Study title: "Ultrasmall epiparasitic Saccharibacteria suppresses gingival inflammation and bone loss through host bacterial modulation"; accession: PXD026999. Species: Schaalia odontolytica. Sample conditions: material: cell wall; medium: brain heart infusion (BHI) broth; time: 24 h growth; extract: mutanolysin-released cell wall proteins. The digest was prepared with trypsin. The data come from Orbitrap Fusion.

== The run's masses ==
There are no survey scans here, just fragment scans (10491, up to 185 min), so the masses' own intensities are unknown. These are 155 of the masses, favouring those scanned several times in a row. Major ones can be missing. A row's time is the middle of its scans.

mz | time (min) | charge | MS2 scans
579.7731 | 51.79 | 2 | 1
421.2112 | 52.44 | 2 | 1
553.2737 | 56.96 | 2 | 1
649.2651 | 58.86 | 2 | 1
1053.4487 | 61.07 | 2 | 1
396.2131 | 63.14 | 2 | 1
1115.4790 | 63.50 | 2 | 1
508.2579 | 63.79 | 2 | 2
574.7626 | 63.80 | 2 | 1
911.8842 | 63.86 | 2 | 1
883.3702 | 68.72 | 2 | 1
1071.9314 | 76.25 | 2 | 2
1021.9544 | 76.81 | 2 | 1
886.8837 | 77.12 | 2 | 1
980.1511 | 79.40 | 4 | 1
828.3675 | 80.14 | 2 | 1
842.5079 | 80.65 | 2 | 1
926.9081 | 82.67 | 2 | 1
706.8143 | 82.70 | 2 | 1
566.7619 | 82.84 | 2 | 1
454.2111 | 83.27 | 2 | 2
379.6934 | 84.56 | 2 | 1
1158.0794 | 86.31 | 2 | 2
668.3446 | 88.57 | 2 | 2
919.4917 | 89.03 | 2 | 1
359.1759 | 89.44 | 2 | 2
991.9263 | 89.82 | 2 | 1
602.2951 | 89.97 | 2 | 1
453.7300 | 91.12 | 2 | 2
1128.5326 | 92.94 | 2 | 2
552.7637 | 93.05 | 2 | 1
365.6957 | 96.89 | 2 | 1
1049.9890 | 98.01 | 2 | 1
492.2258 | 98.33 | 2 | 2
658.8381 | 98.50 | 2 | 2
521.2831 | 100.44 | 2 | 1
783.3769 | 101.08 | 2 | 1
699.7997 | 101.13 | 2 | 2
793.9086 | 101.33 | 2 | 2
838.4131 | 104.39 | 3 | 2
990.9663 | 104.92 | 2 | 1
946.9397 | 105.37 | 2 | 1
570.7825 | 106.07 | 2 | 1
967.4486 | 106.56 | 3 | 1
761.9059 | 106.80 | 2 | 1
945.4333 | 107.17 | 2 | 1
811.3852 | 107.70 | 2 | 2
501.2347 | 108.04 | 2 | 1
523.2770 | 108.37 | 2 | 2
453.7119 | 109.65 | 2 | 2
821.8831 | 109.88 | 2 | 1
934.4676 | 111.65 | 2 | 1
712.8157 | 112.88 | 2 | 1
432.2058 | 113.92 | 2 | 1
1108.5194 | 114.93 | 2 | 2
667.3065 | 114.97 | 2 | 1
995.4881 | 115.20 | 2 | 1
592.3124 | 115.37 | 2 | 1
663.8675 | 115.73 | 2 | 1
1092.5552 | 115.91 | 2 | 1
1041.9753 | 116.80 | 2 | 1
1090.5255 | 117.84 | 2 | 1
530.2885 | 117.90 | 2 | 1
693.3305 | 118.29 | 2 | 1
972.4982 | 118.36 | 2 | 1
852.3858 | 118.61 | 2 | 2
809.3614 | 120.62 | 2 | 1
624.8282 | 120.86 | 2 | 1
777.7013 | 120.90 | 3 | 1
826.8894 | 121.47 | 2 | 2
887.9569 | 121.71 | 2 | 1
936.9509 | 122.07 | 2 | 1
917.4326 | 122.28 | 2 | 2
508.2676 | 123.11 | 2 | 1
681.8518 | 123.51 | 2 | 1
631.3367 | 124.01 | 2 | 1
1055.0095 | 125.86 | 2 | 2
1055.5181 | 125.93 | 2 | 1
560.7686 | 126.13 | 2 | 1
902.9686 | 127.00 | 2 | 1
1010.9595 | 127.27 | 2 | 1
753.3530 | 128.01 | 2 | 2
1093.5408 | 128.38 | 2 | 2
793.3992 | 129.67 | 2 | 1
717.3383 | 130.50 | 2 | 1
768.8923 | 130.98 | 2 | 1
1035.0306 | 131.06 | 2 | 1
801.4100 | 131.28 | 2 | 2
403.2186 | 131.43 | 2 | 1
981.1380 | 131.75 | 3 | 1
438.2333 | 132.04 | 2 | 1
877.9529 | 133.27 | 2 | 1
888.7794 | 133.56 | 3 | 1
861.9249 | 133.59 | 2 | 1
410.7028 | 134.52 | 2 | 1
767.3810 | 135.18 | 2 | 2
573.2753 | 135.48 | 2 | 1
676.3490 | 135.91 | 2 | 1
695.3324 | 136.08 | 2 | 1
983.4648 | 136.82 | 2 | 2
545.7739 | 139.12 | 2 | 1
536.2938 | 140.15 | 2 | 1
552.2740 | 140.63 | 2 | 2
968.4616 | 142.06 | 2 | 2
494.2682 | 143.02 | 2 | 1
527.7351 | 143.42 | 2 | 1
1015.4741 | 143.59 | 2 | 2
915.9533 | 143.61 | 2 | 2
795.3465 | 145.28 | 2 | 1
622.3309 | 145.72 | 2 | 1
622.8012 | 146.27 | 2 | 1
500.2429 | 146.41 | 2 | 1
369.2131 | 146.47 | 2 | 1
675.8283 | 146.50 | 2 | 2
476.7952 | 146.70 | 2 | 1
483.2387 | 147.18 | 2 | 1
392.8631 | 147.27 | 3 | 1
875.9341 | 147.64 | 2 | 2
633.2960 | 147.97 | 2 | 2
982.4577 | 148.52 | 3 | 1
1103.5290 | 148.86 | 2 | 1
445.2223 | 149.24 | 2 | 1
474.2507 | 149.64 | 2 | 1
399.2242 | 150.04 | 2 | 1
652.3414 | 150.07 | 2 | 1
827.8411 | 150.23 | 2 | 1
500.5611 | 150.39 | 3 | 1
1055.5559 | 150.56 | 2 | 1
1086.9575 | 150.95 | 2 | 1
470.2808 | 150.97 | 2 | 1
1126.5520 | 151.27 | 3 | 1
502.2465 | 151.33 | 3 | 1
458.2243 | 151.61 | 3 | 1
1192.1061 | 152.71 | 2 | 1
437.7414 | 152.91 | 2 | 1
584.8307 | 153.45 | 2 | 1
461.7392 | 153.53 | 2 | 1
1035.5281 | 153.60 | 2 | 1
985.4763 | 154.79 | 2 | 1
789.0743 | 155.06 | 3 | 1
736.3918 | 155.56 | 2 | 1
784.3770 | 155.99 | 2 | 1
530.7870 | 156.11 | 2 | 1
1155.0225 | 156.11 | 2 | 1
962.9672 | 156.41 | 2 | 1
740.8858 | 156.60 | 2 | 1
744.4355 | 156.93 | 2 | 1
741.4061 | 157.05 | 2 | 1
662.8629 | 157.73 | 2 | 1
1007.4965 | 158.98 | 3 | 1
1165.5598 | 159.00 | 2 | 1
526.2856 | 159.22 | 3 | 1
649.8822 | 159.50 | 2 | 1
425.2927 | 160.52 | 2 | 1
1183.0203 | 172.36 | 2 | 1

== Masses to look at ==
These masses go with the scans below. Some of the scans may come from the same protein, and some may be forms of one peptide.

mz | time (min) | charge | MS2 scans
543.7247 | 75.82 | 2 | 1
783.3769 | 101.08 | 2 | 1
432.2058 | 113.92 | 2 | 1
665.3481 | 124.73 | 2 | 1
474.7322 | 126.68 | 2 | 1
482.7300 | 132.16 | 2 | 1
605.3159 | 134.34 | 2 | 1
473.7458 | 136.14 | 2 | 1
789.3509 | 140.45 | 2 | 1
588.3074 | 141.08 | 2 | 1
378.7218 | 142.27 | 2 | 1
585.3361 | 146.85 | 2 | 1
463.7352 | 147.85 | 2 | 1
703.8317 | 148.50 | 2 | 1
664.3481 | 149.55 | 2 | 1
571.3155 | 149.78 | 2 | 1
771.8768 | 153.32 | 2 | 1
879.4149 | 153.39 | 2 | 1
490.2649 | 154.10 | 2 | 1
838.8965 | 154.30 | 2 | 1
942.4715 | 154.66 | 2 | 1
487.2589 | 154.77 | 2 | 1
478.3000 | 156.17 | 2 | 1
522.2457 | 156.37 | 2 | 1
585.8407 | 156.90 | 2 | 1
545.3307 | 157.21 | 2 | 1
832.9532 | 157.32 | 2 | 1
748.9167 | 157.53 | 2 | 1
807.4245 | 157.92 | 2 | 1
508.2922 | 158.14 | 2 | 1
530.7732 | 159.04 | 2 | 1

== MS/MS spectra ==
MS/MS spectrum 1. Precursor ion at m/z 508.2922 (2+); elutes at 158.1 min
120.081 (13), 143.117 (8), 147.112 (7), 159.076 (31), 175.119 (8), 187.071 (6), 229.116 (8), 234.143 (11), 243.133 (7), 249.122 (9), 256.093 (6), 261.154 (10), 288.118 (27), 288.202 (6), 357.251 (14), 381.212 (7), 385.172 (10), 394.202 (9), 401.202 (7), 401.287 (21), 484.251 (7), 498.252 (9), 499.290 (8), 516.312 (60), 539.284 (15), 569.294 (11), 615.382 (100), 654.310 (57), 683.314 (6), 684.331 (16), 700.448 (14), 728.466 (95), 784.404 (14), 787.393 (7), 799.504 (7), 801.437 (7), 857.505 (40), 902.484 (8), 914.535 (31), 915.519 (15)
ID: TGELVDIIR
Estimated confidence: 99%
Other contenders: none in contention
Matched peaks:
- 159.076: b_2
- 175.119: y_1
- 187.071: internal-GE
- 229.116: internal-DI
- 243.133: internal-EL
- 288.118: b_3
- 288.202: y_2
- 401.202: b_4
- 401.287: y_3
- 499.290: parent-H2O²⁺
- 516.312: y_4
- 615.382: y_5
- 728.466: y_6
- 857.505: y_7
- 914.535: y_8

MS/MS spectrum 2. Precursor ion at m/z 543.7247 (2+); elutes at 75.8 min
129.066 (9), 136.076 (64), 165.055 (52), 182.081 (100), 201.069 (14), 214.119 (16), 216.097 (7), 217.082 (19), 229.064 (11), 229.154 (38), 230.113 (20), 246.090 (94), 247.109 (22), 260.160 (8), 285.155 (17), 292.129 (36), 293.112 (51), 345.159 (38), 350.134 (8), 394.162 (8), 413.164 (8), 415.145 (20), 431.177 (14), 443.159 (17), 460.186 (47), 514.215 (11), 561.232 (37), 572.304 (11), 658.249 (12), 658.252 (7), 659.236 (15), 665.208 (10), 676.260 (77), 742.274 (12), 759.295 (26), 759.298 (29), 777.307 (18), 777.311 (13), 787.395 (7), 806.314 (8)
ID: MNVDTDTQY
Estimated confidence: 99%
Other contenders: none in contention
Matched peaks:
- 136.076: immonium Y
- 182.081: y_1
- 214.119: internal-NV
- 217.082: internal-DT
- 229.064: b_2-NH3
- 230.113: internal-TQ
- 246.090: b_2
- 292.129: y_2-H2O
- 293.112: y_2-NH3
- 345.159: b_3
- 394.162: y_3-NH3
- 431.177: internal-VDTD
- 443.159: b_4-NH3
- 460.186: b_4
- 561.232: b_5
- 658.249: b_6-H2O
- 659.236: b_6-NH3
- 676.260: b_6
- 759.298: b_7-H2O
- 777.307: b_7

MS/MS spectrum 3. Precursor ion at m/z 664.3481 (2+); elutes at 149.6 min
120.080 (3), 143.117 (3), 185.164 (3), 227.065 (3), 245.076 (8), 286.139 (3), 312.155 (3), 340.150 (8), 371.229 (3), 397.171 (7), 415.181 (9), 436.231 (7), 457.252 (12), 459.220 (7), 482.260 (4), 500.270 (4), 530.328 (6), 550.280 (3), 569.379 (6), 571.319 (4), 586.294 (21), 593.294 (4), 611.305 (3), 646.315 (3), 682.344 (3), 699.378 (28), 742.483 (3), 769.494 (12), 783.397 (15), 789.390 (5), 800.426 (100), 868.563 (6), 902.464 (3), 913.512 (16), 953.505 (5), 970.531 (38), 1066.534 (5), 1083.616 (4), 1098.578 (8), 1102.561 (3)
ID: EDLGITLEARPN
Estimated confidence: 99%
Other contenders: none in contention
Matched peaks:
- 227.065: b_2-H2O
- 245.076: b_2
- 286.139: internal-DLG
- 340.150: b_3-H2O
- 397.171: b_4-H2O
- 415.181: b_4
- 457.252: y_4
- 586.294: y_5
- 611.305: b_6-H2O
- 699.378: y_6
- 783.397: y_7-NH3
- 800.426: y_7
- 913.512: y_8
- 953.505: y_9-NH3
- 970.531: y_9
- 1083.616: y_10
- 1098.578: b_10

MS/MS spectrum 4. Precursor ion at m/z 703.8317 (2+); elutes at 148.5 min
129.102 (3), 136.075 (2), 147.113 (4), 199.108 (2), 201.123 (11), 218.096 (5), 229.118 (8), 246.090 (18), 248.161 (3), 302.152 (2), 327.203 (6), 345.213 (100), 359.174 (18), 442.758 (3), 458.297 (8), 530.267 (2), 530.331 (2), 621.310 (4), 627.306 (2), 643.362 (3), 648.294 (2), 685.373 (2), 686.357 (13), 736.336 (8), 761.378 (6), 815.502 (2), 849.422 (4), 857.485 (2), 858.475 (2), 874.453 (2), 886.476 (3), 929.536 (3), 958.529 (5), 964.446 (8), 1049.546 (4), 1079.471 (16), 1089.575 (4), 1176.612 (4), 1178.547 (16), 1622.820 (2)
ID: VEVDDIDNFANR
Estimated confidence: 99%
Other contenders: none in contention
Matched peaks:
- 201.123: a_2
- 229.118: b_2
- 621.310: y_5
- 736.336: y_6
- 849.422: y_7
- 964.446: y_8
- 1079.471: y_9
- 1178.547: y_10

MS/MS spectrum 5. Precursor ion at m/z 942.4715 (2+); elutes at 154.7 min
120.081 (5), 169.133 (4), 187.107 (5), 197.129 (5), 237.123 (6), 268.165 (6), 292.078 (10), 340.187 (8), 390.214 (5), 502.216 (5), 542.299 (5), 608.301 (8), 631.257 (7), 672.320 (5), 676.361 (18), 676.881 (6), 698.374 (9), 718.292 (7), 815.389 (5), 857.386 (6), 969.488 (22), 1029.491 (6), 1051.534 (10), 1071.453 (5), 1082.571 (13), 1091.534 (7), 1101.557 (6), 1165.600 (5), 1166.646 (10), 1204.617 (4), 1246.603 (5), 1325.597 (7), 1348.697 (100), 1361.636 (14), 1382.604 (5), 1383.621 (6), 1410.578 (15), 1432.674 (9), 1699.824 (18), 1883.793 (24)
ID: MC(cam)PIESPEGPNIGLIGSL
Estimated confidence: 85%
Other contenders: something unlisted - 15%
Matched peaks:
- 292.078: b_2
- 502.216: b_4
- 631.257: b_5
- 718.292: b_6
- 1166.646: y_12
- 1325.597: b_12
- 1382.604: b_13

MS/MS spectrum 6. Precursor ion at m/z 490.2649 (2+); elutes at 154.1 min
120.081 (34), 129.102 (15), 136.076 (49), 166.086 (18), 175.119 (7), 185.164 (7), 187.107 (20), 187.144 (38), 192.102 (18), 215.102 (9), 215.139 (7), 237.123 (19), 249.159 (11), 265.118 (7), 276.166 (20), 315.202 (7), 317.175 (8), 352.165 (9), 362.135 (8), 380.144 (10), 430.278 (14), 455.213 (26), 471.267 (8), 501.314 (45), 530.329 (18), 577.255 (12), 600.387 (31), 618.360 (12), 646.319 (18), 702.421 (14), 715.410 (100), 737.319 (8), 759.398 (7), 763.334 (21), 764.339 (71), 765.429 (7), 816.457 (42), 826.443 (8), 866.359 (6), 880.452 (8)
ID: YTDVAAALR
Estimated confidence: 98%
Other contenders: none in contention
Matched peaks:
- 136.076: immonium Y
- 175.119: y_1
- 187.107: internal-DV-CO
- 215.102: internal-DV
- 237.123: a_2
- 265.118: b_2
- 362.135: b_3-H2O
- 380.144: b_3
- 430.278: y_4
- 501.314: y_5
- 600.387: y_6
- 715.410: y_7
- 816.457: y_8

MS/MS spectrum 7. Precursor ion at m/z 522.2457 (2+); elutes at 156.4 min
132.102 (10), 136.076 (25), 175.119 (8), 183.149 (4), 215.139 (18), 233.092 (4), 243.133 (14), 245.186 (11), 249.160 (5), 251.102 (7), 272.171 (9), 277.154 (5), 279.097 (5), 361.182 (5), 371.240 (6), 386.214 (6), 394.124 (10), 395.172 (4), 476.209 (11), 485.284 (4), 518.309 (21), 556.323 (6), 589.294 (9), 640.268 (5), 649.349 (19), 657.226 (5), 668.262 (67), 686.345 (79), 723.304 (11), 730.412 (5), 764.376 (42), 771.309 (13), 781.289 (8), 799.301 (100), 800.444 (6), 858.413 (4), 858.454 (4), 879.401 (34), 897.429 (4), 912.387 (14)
ID: AAHDSGEMIL
Estimated confidence: 80%
Other contenders: something unlisted - 20%
Matched peaks:
- 132.102: y_1
- 245.186: y_2
- 640.268: a_7
- 668.262: b_7
- 771.309: a_8
- 781.289: b_8-H2O
- 799.301: b_8
- 912.387: b_9

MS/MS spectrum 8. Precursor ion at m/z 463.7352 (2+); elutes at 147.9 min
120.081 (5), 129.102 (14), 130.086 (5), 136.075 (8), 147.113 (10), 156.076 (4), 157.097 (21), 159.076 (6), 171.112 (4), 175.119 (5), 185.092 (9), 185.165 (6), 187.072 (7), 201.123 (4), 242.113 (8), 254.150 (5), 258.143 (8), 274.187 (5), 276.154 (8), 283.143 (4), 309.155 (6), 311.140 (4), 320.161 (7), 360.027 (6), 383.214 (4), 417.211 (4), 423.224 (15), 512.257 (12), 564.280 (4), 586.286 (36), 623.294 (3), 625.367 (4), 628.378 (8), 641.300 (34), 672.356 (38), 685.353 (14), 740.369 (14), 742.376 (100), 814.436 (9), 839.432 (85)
ID: SPGVYFEK
Estimated confidence: 99%
Other contenders: none in contention
Matched peaks:
- 120.081: immonium F
- 129.102: y_1-H2O
- 130.086: y_1-NH3
- 136.075: immonium Y
- 147.113: y_1
- 157.097: a_2
- 185.092: b_2
- 242.113: b_3
- 254.150: internal-PGV
- 258.143: y_2-H2O
- 276.154: y_2
- 283.143: internal-YF-CO
- 311.140: internal-YF
- 320.161: internal-GVY
- 417.211: internal-PGVY
- 423.224: y_3
- 564.280: internal-PGVYF
- 586.286: y_4
- 685.353: y_5
- 742.376: y_6
- 839.432: y_7

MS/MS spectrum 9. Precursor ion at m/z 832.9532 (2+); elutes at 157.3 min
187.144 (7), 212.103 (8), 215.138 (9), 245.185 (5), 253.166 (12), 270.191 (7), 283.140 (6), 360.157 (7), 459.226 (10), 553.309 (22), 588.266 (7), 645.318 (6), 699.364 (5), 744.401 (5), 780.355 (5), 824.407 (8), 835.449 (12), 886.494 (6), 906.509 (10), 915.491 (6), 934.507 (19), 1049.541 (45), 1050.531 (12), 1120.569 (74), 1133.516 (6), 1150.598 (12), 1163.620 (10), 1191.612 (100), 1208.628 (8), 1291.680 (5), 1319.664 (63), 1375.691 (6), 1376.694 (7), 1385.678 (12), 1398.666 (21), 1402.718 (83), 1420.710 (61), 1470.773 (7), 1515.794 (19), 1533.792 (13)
ID: LRPGEPANVDAAQTLL
Estimated confidence: 99%
Other contenders: none in contention
Matched peaks:
- 187.144: internal-TL-CO
- 215.138: internal-TL
- 245.185: y_2
- 253.166: b_2-NH3
- 270.191: b_2
- 283.140: internal-PAN
- 553.309: b_5
- 835.449: b_8
- 906.509: a_9
- 934.507: b_9
- 1049.541: b_10
- 1120.569: b_11
- 1163.620: a_12
- 1191.612: b_12
- 1319.664: b_13
- 1402.718: b_14-H2O
- 1420.710: b_14
- 1515.794: b_15-H2O
- 1533.792: b_15

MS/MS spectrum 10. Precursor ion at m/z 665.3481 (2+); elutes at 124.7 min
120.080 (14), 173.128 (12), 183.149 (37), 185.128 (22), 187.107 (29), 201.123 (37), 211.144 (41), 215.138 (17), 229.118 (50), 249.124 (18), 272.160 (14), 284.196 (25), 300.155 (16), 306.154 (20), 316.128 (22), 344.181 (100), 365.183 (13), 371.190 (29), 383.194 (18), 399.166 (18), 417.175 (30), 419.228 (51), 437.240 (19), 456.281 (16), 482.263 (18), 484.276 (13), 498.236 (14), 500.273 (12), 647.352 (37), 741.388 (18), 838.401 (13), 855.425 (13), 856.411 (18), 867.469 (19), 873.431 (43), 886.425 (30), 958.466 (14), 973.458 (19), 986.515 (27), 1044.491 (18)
ID: LTTSDLNQLPLD
Estimated confidence: 60%
Other contenders: something unlisted - 40%
Matched peaks:
- 215.138: b_2
- 229.118: y_2-H2O
- 344.181: y_3
- 855.425: b_8-H2O
- 856.411: b_8-NH3
- 873.431: b_8
- 986.515: b_9

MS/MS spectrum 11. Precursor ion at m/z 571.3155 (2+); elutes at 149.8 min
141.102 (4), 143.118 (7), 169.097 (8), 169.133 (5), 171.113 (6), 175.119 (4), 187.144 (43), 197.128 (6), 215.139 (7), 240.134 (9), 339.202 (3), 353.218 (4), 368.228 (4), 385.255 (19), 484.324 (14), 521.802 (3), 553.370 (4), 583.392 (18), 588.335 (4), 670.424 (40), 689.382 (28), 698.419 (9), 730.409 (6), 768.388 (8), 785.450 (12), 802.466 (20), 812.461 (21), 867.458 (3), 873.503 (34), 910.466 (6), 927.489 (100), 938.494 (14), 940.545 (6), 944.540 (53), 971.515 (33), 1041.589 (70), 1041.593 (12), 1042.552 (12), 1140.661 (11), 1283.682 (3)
ID: VAGEDPTLIAR
Estimated confidence: 95%
Other contenders: none in contention
Matched peaks:
- 143.118: a_2
- 171.113: b_2
- 175.119: y_1
- 670.424: y_6
- 785.450: y_7
- 971.515: y_9
- 1042.552: y_10
Apparently also in the isolation window: TIDNDVVPIR, 2+, precursor 571.31. Ions: b_2 215.139, y_3 385.255, y_4 484.324, y_5 583.392, y_6 698.419, y_7 812.461, y_8 927.489

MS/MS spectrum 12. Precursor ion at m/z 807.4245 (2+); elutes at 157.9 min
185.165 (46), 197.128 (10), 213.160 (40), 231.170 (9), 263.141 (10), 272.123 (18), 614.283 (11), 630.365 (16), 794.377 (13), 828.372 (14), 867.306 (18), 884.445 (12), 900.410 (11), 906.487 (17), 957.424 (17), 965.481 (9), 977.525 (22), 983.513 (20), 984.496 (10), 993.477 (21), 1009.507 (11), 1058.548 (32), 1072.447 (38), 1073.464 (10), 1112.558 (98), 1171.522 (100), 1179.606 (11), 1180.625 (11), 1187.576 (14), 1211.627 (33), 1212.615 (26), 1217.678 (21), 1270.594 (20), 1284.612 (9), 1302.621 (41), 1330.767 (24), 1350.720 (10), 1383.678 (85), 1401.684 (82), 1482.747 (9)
ID: VIVDEGDRVEVGDVL
Estimated confidence: 99%
Other contenders: none in contention
Matched peaks:
- 185.165: a_2
- 213.160: b_2
- 231.170: y_2
- 272.123: internal-VGD
- 884.445: b_8
- 983.513: b_9
- 984.496: y_9-NH3
- 1058.548: y_10
- 1112.558: b_10
- 1211.627: b_11
- 1284.612: y_12-H2O
- 1302.621: y_12
- 1383.678: b_13
- 1401.684: y_13
- 1482.747: b_14

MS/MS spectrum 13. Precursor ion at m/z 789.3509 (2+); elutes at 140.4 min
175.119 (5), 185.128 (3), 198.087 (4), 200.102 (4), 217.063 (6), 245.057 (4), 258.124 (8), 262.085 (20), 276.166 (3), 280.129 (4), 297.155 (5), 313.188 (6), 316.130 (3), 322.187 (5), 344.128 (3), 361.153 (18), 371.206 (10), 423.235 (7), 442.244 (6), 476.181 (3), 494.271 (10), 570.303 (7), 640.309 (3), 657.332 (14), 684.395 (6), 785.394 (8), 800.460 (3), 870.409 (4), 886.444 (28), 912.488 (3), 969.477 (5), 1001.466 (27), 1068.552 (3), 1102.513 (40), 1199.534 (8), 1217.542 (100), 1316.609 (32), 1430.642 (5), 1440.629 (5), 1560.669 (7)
ID: M(ox)NVDTDTQYAFTR
Estimated confidence: 99%
Other contenders: none in contention
Matched peaks:
- 175.119: y_1
- 198.087: b_2-CH4SO
- 245.057: b_2-NH3
- 262.085: b_2
- 276.166: y_2
- 297.155: b_3-CH4SO
- 344.128: b_3-NH3
- 361.153: b_3
- 423.235: y_3
- 476.181: b_4
- 494.271: y_4
- 640.309: y_5-NH3
- 657.332: y_5
- 785.394: y_6
- 886.444: y_7
- 1001.466: y_8
- 1102.513: y_9
- 1199.534: y_10-H2O
- 1217.542: y_10
- 1316.609: y_11
- 1430.642: y_12

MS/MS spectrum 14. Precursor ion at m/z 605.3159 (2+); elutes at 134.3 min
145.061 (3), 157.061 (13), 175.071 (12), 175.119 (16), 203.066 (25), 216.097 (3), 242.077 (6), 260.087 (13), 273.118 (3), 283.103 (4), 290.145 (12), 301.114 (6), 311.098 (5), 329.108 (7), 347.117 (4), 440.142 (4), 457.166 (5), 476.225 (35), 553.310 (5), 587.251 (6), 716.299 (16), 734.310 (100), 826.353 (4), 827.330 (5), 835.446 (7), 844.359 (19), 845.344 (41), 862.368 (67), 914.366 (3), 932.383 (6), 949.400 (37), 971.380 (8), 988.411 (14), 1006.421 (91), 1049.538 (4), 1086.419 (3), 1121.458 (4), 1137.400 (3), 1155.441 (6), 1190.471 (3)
Relative to scan 9, the neutral mass is about 455.27 Da lighter. Shared peaks include that scan's b_5, b_8 and b_10.
ID: LRPGEPANVDAA
Estimated confidence: 65%
Other contenders: something unlisted - 35%
Matched peaks:
- 553.310: b_5
- 826.353: y_9-NH3
- 835.446: b_8
- 1049.538: b_10

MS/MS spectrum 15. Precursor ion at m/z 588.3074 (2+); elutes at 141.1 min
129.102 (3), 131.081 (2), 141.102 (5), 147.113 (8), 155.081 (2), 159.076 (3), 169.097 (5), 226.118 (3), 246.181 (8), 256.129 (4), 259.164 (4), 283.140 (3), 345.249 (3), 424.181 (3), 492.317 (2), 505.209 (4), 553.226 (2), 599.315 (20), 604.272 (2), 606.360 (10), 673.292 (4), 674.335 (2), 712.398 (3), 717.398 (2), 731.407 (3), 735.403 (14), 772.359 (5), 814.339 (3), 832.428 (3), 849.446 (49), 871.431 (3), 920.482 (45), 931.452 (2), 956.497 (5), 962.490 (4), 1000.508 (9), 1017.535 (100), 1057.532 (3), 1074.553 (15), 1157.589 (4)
ID: unknown

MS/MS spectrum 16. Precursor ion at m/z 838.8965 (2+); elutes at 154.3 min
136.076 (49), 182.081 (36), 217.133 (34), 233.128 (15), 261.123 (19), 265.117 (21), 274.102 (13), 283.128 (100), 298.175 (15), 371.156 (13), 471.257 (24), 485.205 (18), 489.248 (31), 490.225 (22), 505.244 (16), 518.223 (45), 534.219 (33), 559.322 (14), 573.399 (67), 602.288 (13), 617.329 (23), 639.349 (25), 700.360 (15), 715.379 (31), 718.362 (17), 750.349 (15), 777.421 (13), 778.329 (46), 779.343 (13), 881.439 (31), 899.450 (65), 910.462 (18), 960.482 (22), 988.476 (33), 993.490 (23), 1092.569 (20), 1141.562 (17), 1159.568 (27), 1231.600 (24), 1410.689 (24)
ID: SGEPFPYPISVGYTY
Estimated confidence: 99%
Other contenders: none in contention
Matched peaks:
- 136.076: immonium Y
- 182.081: y_1
- 233.128: internal-PY-CO
- 261.123: internal-PY
- 265.117: y_2-H2O
- 274.102: b_3
- 283.128: y_2
- 298.175: internal-PIS
- 371.156: b_4
- 471.257: internal-PYPI
- 485.205: y_4-H2O
- 490.225: a_5
- 505.244: internal-PFPY
- 518.223: b_5
- 602.288: y_5
- 617.329: internal-PISVGY
- 715.379: internal-PFPYPI
- 881.439: y_8-H2O
- 899.450: y_8
- 960.482: a_9
- 988.476: b_9
- 1141.562: y_10-H2O
- 1159.568: y_10
- 1231.600: b_12

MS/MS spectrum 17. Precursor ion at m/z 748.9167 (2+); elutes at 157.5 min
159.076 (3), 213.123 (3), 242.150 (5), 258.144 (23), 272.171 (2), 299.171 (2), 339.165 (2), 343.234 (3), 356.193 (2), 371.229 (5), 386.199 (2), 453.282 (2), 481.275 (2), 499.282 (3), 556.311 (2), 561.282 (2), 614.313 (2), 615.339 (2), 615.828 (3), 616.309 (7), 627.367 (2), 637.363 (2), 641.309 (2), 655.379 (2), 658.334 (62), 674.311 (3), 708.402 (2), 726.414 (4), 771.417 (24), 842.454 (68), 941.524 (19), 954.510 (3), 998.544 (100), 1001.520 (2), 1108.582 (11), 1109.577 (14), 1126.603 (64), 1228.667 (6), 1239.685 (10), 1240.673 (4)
ID: TGVIQGVALPGMTPR
Estimated confidence: 99%
Other contenders: none in contention
Matched peaks:
- 159.076: b_2
- 242.150: internal-IQ
- 258.144: b_3
- 272.171: y_2
- 299.171: internal-IQG
- 343.234: a_4
- 356.193: y_3-NH3
- 371.229: b_4
- 481.275: b_5-H2O
- 499.282: b_5
- 556.311: b_6
- 561.282: y_5
- 637.363: b_7-H2O
- 641.309: y_6-NH3
- 655.379: b_7
- 658.334: y_6
- 708.402: b_8-H2O
- 726.414: b_8
- 771.417: y_7
- 842.454: y_8
- 941.524: y_9
- 998.544: y_10
- 1109.577: y_11-NH3
- 1126.603: y_11
- 1239.685: y_12

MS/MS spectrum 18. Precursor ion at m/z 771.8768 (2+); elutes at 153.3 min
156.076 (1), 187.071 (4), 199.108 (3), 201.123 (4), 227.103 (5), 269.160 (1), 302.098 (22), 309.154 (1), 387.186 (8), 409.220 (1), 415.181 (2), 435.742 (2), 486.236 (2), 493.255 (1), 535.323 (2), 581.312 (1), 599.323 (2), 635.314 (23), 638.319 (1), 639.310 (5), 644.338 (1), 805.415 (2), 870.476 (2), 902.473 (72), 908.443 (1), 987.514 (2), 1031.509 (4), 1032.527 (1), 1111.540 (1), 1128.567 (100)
ID: GEDIPEPGIPESFR
Estimated confidence: 99%
Other contenders: none in contention
Matched peaks:
- 187.071: b_2
- 199.108: internal-PE-CO
- 227.103: internal-PE
- 302.098: b_3
- 387.186: a_4
- 409.220: y_3
- 415.181: b_4
- 635.314: y_5
- 805.415: y_7
- 902.473: y_8
- 908.443: b_9
- 1031.509: y_9
- 1111.540: y_10-NH3
- 1128.567: y_10

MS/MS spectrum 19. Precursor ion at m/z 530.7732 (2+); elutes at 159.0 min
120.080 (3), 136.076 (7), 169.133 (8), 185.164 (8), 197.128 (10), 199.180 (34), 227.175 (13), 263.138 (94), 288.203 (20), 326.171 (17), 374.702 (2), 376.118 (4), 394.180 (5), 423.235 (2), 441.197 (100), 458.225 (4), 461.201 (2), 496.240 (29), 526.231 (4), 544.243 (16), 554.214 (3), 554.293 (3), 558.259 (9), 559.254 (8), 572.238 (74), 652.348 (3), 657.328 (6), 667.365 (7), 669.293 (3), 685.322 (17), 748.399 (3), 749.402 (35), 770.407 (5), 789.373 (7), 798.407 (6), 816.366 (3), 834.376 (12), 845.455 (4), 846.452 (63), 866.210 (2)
ID: ILPVEDMPF
Estimated confidence: 40%
Other contenders: something unlisted - 60%
Matched peaks:
- 120.080: immonium F
- 199.180: a_2
- 227.175: b_2
- 263.138: y_2
- 326.171: internal-PVE
- 376.118: internal-EDM
- 394.180: y_3
- 441.197: internal-PVED
- 572.238: internal-PVEDM
- 667.365: b_6
- 669.293: internal-PVEDMP
- 770.407: a_7
- 798.407: b_7
- 816.366: y_7-H2O
- 834.376: y_7

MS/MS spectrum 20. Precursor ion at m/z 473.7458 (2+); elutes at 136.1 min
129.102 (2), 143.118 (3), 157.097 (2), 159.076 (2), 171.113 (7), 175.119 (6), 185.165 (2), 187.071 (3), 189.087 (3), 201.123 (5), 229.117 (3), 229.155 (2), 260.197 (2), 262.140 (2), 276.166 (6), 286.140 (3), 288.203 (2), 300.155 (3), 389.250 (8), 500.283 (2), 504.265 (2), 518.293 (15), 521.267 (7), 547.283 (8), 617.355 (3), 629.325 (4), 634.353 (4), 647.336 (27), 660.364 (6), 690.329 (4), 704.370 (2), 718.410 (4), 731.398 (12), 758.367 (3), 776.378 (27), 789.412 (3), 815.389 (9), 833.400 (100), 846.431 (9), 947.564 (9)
ID: LGEEEITR
Estimated confidence: 99%
Other contenders: none in contention
Matched peaks:
- 143.118: a_2
- 159.076: internal-GE-CO
- 171.113: b_2
- 175.119: y_1
- 187.071: internal-GE
- 276.166: y_2
- 300.155: b_3
- 389.250: y_3
- 500.283: y_4-H2O
- 518.293: y_4
- 629.325: y_5-H2O
- 647.336: y_5
- 758.367: y_6-H2O
- 776.378: y_6
- 815.389: y_7-H2O
- 833.400: y_7

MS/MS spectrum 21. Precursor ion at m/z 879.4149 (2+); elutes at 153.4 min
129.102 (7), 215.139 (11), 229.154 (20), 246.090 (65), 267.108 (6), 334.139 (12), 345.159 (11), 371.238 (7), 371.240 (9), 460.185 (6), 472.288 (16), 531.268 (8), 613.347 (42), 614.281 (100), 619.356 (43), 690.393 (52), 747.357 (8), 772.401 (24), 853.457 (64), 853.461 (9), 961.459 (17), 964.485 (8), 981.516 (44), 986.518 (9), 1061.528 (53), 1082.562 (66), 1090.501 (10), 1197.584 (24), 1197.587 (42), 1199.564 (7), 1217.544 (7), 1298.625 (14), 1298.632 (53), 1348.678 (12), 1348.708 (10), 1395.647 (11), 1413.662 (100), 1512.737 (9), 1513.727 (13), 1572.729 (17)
Against scan 2, the neutral mass is about 671.38 Da heavier. The peaks in common include scan 2's b_2, b_3 and b_4. Moved by the same mass: that scan's y_1 to 853.457 (y_7 here).
ID: MNVDTDTQYAFTRPV
Estimated confidence: 99%
Other contenders: none in contention
Matched peaks:
- 215.139: y_2
- 246.090: b_2
- 345.159: b_3
- 371.240: y_3
- 460.185: b_4
- 472.288: y_4
- 619.356: y_5
- 690.393: y_6
- 853.457: y_7
- 964.485: y_8-NH3
- 981.516: y_8
- 1082.562: y_9
- 1197.587: y_10
- 1298.632: y_11
- 1395.647: y_12-H2O
- 1413.662: y_12
- 1512.737: y_13

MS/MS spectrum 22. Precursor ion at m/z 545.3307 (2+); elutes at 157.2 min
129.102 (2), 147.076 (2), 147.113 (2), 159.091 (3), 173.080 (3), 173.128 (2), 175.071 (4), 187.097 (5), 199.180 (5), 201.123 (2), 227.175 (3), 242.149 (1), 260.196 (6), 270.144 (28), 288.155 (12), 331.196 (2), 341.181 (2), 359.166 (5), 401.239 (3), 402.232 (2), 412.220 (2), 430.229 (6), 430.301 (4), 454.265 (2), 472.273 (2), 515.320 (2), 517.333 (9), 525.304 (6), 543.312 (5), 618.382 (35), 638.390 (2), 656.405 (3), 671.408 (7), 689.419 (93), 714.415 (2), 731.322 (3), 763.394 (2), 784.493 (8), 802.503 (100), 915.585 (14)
ID: SSILATSGIIK
Estimated confidence: 99%
Other contenders: none in contention
Matched peaks:
- 129.102: y_1-H2O
- 147.076: a_2
- 147.113: y_1
- 173.128: internal-SI-CO
- 175.071: b_2
- 199.180: internal-IL-CO
- 201.123: internal-SI
- 227.175: internal-IL
- 260.196: y_2
- 270.144: b_3-H2O
- 288.155: b_3
- 401.239: b_4
- 430.301: y_4
- 454.265: b_5-H2O
- 472.273: b_5
- 517.333: y_5
- 618.382: y_6
- 671.408: y_7-H2O
- 689.419: y_7
- 784.493: y_8-H2O
- 802.503: y_8
- 915.585: y_9

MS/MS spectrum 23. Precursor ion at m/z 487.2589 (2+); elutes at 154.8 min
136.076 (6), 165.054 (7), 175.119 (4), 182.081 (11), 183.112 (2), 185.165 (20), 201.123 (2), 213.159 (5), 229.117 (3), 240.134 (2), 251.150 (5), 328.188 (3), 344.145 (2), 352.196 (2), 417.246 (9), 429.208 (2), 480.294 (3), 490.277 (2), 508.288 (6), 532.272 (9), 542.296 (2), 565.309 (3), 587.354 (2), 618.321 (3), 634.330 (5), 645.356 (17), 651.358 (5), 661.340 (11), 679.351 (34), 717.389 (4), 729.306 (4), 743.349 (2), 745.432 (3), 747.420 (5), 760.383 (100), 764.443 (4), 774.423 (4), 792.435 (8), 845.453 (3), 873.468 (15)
ID: LHTGVGNIY
Estimated confidence: 99%
Other contenders: none in contention
Matched peaks:
- 136.076: immonium Y
- 182.081: y_1
- 251.150: b_2
- 352.196: b_3
- 480.294: a_5
- 490.277: b_5-H2O
- 508.288: b_5
- 565.309: b_6
- 651.358: a_7
- 661.340: b_7-H2O
- 679.351: b_7
- 764.443: a_8
- 774.423: b_8-H2O
- 792.435: b_8

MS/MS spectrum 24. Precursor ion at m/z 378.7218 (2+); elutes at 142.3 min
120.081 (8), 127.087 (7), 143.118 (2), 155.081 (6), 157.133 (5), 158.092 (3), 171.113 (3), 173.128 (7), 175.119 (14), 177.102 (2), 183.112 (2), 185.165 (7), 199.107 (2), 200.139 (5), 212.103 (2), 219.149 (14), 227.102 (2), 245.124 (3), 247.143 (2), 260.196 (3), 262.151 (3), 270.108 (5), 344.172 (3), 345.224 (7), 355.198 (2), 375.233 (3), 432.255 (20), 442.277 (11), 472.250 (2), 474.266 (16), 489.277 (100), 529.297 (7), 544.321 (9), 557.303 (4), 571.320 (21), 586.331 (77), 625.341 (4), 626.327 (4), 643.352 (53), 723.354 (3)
ID: LGPGGLSR
Estimated confidence: 99%
Other contenders: none in contention
Matched peaks:
- 127.087: internal-GP-CO
- 143.118: a_2
- 155.081: internal-GP
- 158.092: y_1-NH3
- 171.113: b_2
- 175.119: y_1
- 212.103: internal-GPG
- 245.124: y_2-NH3
- 262.151: y_2
- 375.233: y_3
- 432.255: y_4
- 472.250: y_5-NH3
- 489.277: y_5
- 586.331: y_6
- 625.341: y_7-H2O
- 626.327: y_7-NH3
- 643.352: y_7

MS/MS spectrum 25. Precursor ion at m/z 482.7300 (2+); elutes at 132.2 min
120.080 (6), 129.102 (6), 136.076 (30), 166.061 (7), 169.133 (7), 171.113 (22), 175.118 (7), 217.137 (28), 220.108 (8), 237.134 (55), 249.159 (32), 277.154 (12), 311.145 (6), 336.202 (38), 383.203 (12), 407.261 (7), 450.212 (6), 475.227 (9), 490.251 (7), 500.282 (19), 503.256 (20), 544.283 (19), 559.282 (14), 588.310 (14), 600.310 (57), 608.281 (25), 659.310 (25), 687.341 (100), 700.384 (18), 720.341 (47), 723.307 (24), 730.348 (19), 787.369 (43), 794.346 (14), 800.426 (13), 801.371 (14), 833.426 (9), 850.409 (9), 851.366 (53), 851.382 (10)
ID: LGADGTQM(ox)R
Estimated confidence: 99%
Other contenders: none in contention
Matched peaks:
- 171.113: b_2
- 175.118: y_1
- 450.212: y_3
- 544.283: y_5-CH4SO
- 608.281: y_5
- 659.310: y_6-CH4SO
- 723.307: y_6
- 730.348: y_7-CH4SO
- 787.369: y_8-CH4SO
- 794.346: y_7
- 851.366: y_8

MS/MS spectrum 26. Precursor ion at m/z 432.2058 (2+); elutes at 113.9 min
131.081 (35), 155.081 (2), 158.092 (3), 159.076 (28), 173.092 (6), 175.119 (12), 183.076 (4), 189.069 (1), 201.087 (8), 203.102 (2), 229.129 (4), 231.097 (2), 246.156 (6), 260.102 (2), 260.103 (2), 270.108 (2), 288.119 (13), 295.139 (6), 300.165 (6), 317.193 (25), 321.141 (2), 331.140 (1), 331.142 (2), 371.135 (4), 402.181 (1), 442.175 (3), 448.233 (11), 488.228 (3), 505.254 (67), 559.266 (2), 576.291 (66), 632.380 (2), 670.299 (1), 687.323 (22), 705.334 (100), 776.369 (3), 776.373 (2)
ID: SAEAGMAAR
Estimated confidence: 99%
Other contenders: none in contention
Matched peaks:
- 131.081: a_2
- 158.092: y_1-NH3
- 159.076: b_2
- 173.092: internal-AE-CO
- 175.119: y_1
- 183.076: internal-AE-H2O
- 189.069: internal-GM
- 201.087: internal-AE
- 229.129: y_2-NH3
- 246.156: y_2
- 270.108: b_3-H2O
- 288.119: b_3
- 300.165: y_3-NH3
- 317.193: y_3
- 331.142: internal-AGMA
- 448.233: y_4
- 488.228: y_5-NH3
- 505.254: y_5
- 559.266: y_6-NH3
- 576.291: y_6
- 687.323: y_7-H2O
- 705.334: y_7
- 776.373: y_8

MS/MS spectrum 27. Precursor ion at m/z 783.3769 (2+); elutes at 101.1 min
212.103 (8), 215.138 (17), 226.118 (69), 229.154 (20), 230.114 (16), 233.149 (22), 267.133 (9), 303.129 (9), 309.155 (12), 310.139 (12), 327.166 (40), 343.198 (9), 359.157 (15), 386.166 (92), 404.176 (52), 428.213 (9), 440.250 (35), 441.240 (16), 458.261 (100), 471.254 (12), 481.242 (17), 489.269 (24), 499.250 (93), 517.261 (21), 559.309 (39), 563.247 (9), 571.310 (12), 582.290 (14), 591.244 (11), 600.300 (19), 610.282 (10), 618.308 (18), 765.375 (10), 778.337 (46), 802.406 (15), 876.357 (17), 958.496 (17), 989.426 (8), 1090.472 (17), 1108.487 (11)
ID: MTTQETDSITPQTL
Estimated confidence: 90%
Other contenders: none in contention
Matched peaks:
- 215.138: y_2-H2O
- 233.149: y_2
- 309.155: internal-TPQ-H2O
- 327.166: internal-TPQ
- 343.198: y_3-H2O
- 359.157: internal-TQE
- 428.213: internal-TPQT
- 440.250: y_4-H2O
- 441.240: y_4-NH3
- 458.261: y_4
- 559.309: y_5
- 563.247: a_5
- 591.244: b_5
- 989.426: b_9-H2O
- 1090.472: b_10-H2O
- 1108.487: b_10

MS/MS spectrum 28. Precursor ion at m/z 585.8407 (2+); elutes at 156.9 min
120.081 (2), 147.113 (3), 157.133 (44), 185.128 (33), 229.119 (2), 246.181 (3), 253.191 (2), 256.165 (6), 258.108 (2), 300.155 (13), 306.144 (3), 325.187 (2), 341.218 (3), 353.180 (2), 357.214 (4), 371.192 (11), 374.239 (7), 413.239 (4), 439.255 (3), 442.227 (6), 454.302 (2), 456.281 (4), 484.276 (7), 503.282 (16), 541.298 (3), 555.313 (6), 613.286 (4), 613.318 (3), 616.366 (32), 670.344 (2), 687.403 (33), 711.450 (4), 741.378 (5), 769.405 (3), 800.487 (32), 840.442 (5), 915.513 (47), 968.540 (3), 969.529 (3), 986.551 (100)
ID: ALADLALEQVK
Estimated confidence: 99%
Other contenders: none in contention
Matched peaks:
- 147.113: y_1
- 157.133: a_2
- 185.128: b_2
- 229.119: internal-DL
- 246.181: y_2
- 256.165: b_3
- 258.108: internal-EQ
- 300.155: internal-LAD
- 353.180: b_4-H2O
- 357.214: y_3-NH3
- 371.192: b_4
- 374.239: y_3
- 413.239: internal-LADL
- 442.227: internal-ALEQ
- 456.281: a_5
- 484.276: b_5
- 503.282: y_4
- 555.313: b_6
- 616.366: y_5
- 687.403: y_6
- 800.487: y_7
- 915.513: y_8
- 968.540: y_9-H2O
- 969.529: y_9-NH3
- 986.551: y_9

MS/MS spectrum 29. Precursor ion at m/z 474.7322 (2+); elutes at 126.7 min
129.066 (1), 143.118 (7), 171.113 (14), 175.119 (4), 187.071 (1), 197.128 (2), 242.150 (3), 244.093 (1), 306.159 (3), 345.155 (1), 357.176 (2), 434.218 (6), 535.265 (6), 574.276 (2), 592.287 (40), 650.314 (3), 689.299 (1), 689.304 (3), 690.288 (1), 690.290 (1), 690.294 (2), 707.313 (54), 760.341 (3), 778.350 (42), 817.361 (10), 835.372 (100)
Relative to scan 25, this peptide measures about 16.00 Da lighter. Recurring here: scan 25's b_2 and y_1. Shifted by that mass: scan 25's y_3 to 434.218, y_5 to 592.287, y_6 to 707.313, y_7 to 778.350, y_8 to 835.372.
ID: LGADGTQMR
Estimated confidence: 99%
Other contenders: none in contention
Matched peaks:
- 129.066: internal-GA
- 143.118: a_2
- 171.113: b_2
- 175.119: y_1
- 187.071: internal-AD
- 242.150: b_3
- 244.093: internal-GAD
- 306.159: y_2
- 345.155: y_6-H2O²⁺
- 357.176: b_4
- 434.218: y_3
- 535.265: y_4
- 574.276: y_5-H2O
- 592.287: y_5
- 689.304: y_6-H2O
- 690.288: y_6-NH3
- 707.313: y_6
- 760.341: y_7-H2O
- 778.350: y_7
- 817.361: y_8-H2O
- 835.372: y_8

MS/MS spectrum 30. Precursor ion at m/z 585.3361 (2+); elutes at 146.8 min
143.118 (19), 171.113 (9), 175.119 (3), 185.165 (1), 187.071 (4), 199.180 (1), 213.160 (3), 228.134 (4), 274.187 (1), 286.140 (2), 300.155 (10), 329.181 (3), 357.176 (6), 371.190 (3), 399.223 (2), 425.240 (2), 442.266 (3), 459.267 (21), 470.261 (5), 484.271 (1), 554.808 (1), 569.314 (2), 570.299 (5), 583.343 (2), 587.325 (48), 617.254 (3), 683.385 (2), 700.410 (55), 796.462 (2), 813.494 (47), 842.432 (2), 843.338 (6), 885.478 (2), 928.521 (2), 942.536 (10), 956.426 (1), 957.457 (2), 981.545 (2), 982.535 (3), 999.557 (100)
ID: AVGELIQGQVR
Estimated confidence: 99%
Other contenders: none in contention
Matched peaks:
- 143.118: a_2
- 171.113: b_2
- 175.119: y_1
- 187.071: internal-GE
- 228.134: b_3
- 274.187: y_2
- 286.140: internal-VGE
- 300.155: internal-GEL
- 329.181: a_4
- 357.176: b_4
- 399.223: internal-VGEL
- 442.266: a_5
- 459.267: y_4
- 470.261: b_5
- 570.299: y_5-NH3
- 583.343: b_6
- 587.325: y_5
- 683.385: y_6-NH3
- 700.410: y_6
- 796.462: y_7-NH3
- 813.494: y_7
- 942.536: y_8
- 981.545: y_9-H2O
- 982.535: y_9-NH3
- 999.557: y_9

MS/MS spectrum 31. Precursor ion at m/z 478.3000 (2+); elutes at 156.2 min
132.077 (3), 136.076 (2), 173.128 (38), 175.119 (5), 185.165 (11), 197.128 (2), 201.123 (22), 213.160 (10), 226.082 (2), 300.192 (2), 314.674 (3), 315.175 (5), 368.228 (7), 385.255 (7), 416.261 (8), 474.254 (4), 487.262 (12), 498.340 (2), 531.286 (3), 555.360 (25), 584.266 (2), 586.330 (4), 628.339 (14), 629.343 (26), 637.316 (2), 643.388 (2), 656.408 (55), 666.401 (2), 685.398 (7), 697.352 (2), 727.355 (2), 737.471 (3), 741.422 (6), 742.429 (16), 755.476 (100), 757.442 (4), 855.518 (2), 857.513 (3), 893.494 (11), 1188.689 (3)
ID: TVVTGLPLR
Estimated confidence: 99%
Other contenders: none in contention
Matched peaks:
- 173.128: a_2
- 175.119: y_1
- 201.123: b_2
- 300.192: b_3
- 368.228: y_3-NH3
- 385.255: y_3
- 498.340: y_4
- 555.360: y_5
- 656.408: y_6
- 737.471: y_7-H2O
- 755.476: y_7

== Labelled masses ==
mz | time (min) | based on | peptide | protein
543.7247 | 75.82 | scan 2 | MNVDTDTQY | Fructose-bisphosphate aldolase (A0A0V8RY95)
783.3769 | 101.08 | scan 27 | MTTQETDSITPQTL | rpoB
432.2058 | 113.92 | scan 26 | SAEAGMAAR | Fructose-bisphosphate aldolase (A0A0V8RY95)
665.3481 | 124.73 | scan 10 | LTTSDLNQLPLD (uncertain) | Transcriptional regulator (A0A0V8RXY2), if the peptide is right
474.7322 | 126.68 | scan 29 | LGADGTQMR | Fructose-bisphosphate aldolase (A0A0V8RY95)
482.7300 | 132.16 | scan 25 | LGADGTQM(ox)R | Fructose-bisphosphate aldolase (A0A0V8RY95)
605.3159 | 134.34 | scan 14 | LRPGEPANVDAA (uncertain) | rpoB, if the peptide is right
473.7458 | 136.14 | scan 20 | LGEEEITR | rpoB
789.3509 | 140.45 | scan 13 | M(ox)NVDTDTQYAFTR | Fructose-bisphosphate aldolase (A0A0V8RY95)
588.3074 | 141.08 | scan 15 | unknown | -
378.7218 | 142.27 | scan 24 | LGPGGLSR | rpoB
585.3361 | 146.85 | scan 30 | AVGELIQGQVR | rpoB
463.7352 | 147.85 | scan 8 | SPGVYFEK | rpoB
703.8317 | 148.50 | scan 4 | VEVDDIDNFANR | rpoB
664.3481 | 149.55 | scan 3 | EDLGITLEARPN | rpoB
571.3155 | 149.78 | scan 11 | VAGEDPTLIAR | rpoB
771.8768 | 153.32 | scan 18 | GEDIPEPGIPESFR | rpoB
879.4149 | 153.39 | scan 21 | MNVDTDTQYAFTRPV | Fructose-bisphosphate aldolase (A0A0V8RY95)
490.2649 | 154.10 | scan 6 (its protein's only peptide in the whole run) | YTDVAAALR | folP (rests on one peptide)
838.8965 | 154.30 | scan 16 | SGEPFPYPISVGYTY | rpoB
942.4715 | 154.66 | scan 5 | MC(cam)PIESPEGPNIGLIGSL | rpoB
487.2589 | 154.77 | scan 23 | LHTGVGNIY | lpdA
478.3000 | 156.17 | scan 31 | TVVTGLPLR | murG
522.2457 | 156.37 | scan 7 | AAHDSGEMIL (uncertain) | rpoB, if the peptide is right
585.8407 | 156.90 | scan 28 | ALADLALEQVK | murG
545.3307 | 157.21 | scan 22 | SSILATSGIIK | lpdA
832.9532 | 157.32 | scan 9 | LRPGEPANVDAAQTLL | rpoB
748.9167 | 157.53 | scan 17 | TGVIQGVALPGMTPR | PRTRC system protein E (A0A2I1HZL2)
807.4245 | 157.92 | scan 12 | VIVDEGDRVEVGDVL | rpoB
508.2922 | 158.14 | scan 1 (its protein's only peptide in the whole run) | TGELVDIIR | rsmH (rests on one peptide)
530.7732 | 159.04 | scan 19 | ILPVEDMPF (only a guess) | rpoB, if the peptide is right

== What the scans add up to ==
- Scans 2, 13, 21, 25, 26 and 29: 5 peptides of Fructose-bisphosphate aldolase (APY09_01415, A0A0V8RY95). These scans cover residues 271-285, 317-325 and 333-341 of its 341 residues.
- Scans 3, 4, 5, 8, 9, 11, 12, 16, 18, 20, 24, 27 and 30: 13 peptides of DNA-directed RNA polymerase subunit beta (rpoB, A0A0V8RY46). These scans cover residues 162-169, 261-276, 346-357, 361-371, 385-398, 439-446, 464-481, 544-554, 669-683, 745-752, 996-1010, 1090-1103 and 1139-1150 of its 1158 residues. Scans 7, 14 and 19 may belong here too.
- Scans 22 and 23: 2 peptides of Dihydrolipoyl dehydrogenase (lpdA, A0A0V8RQC8). These scans cover residues 290-298 and 378-388 of its 457 residues.
- Scans 28 and 31: 2 peptides of UDP-N-acetylglucosamine--N-acetylmuramyl-(pentapeptide) pyrophosphoryl-undecaprenol N-acetylglucosamine transferase (murG, A0A0V8RR59). These scans cover residues 154-162 and 359-369 of its 374 residues.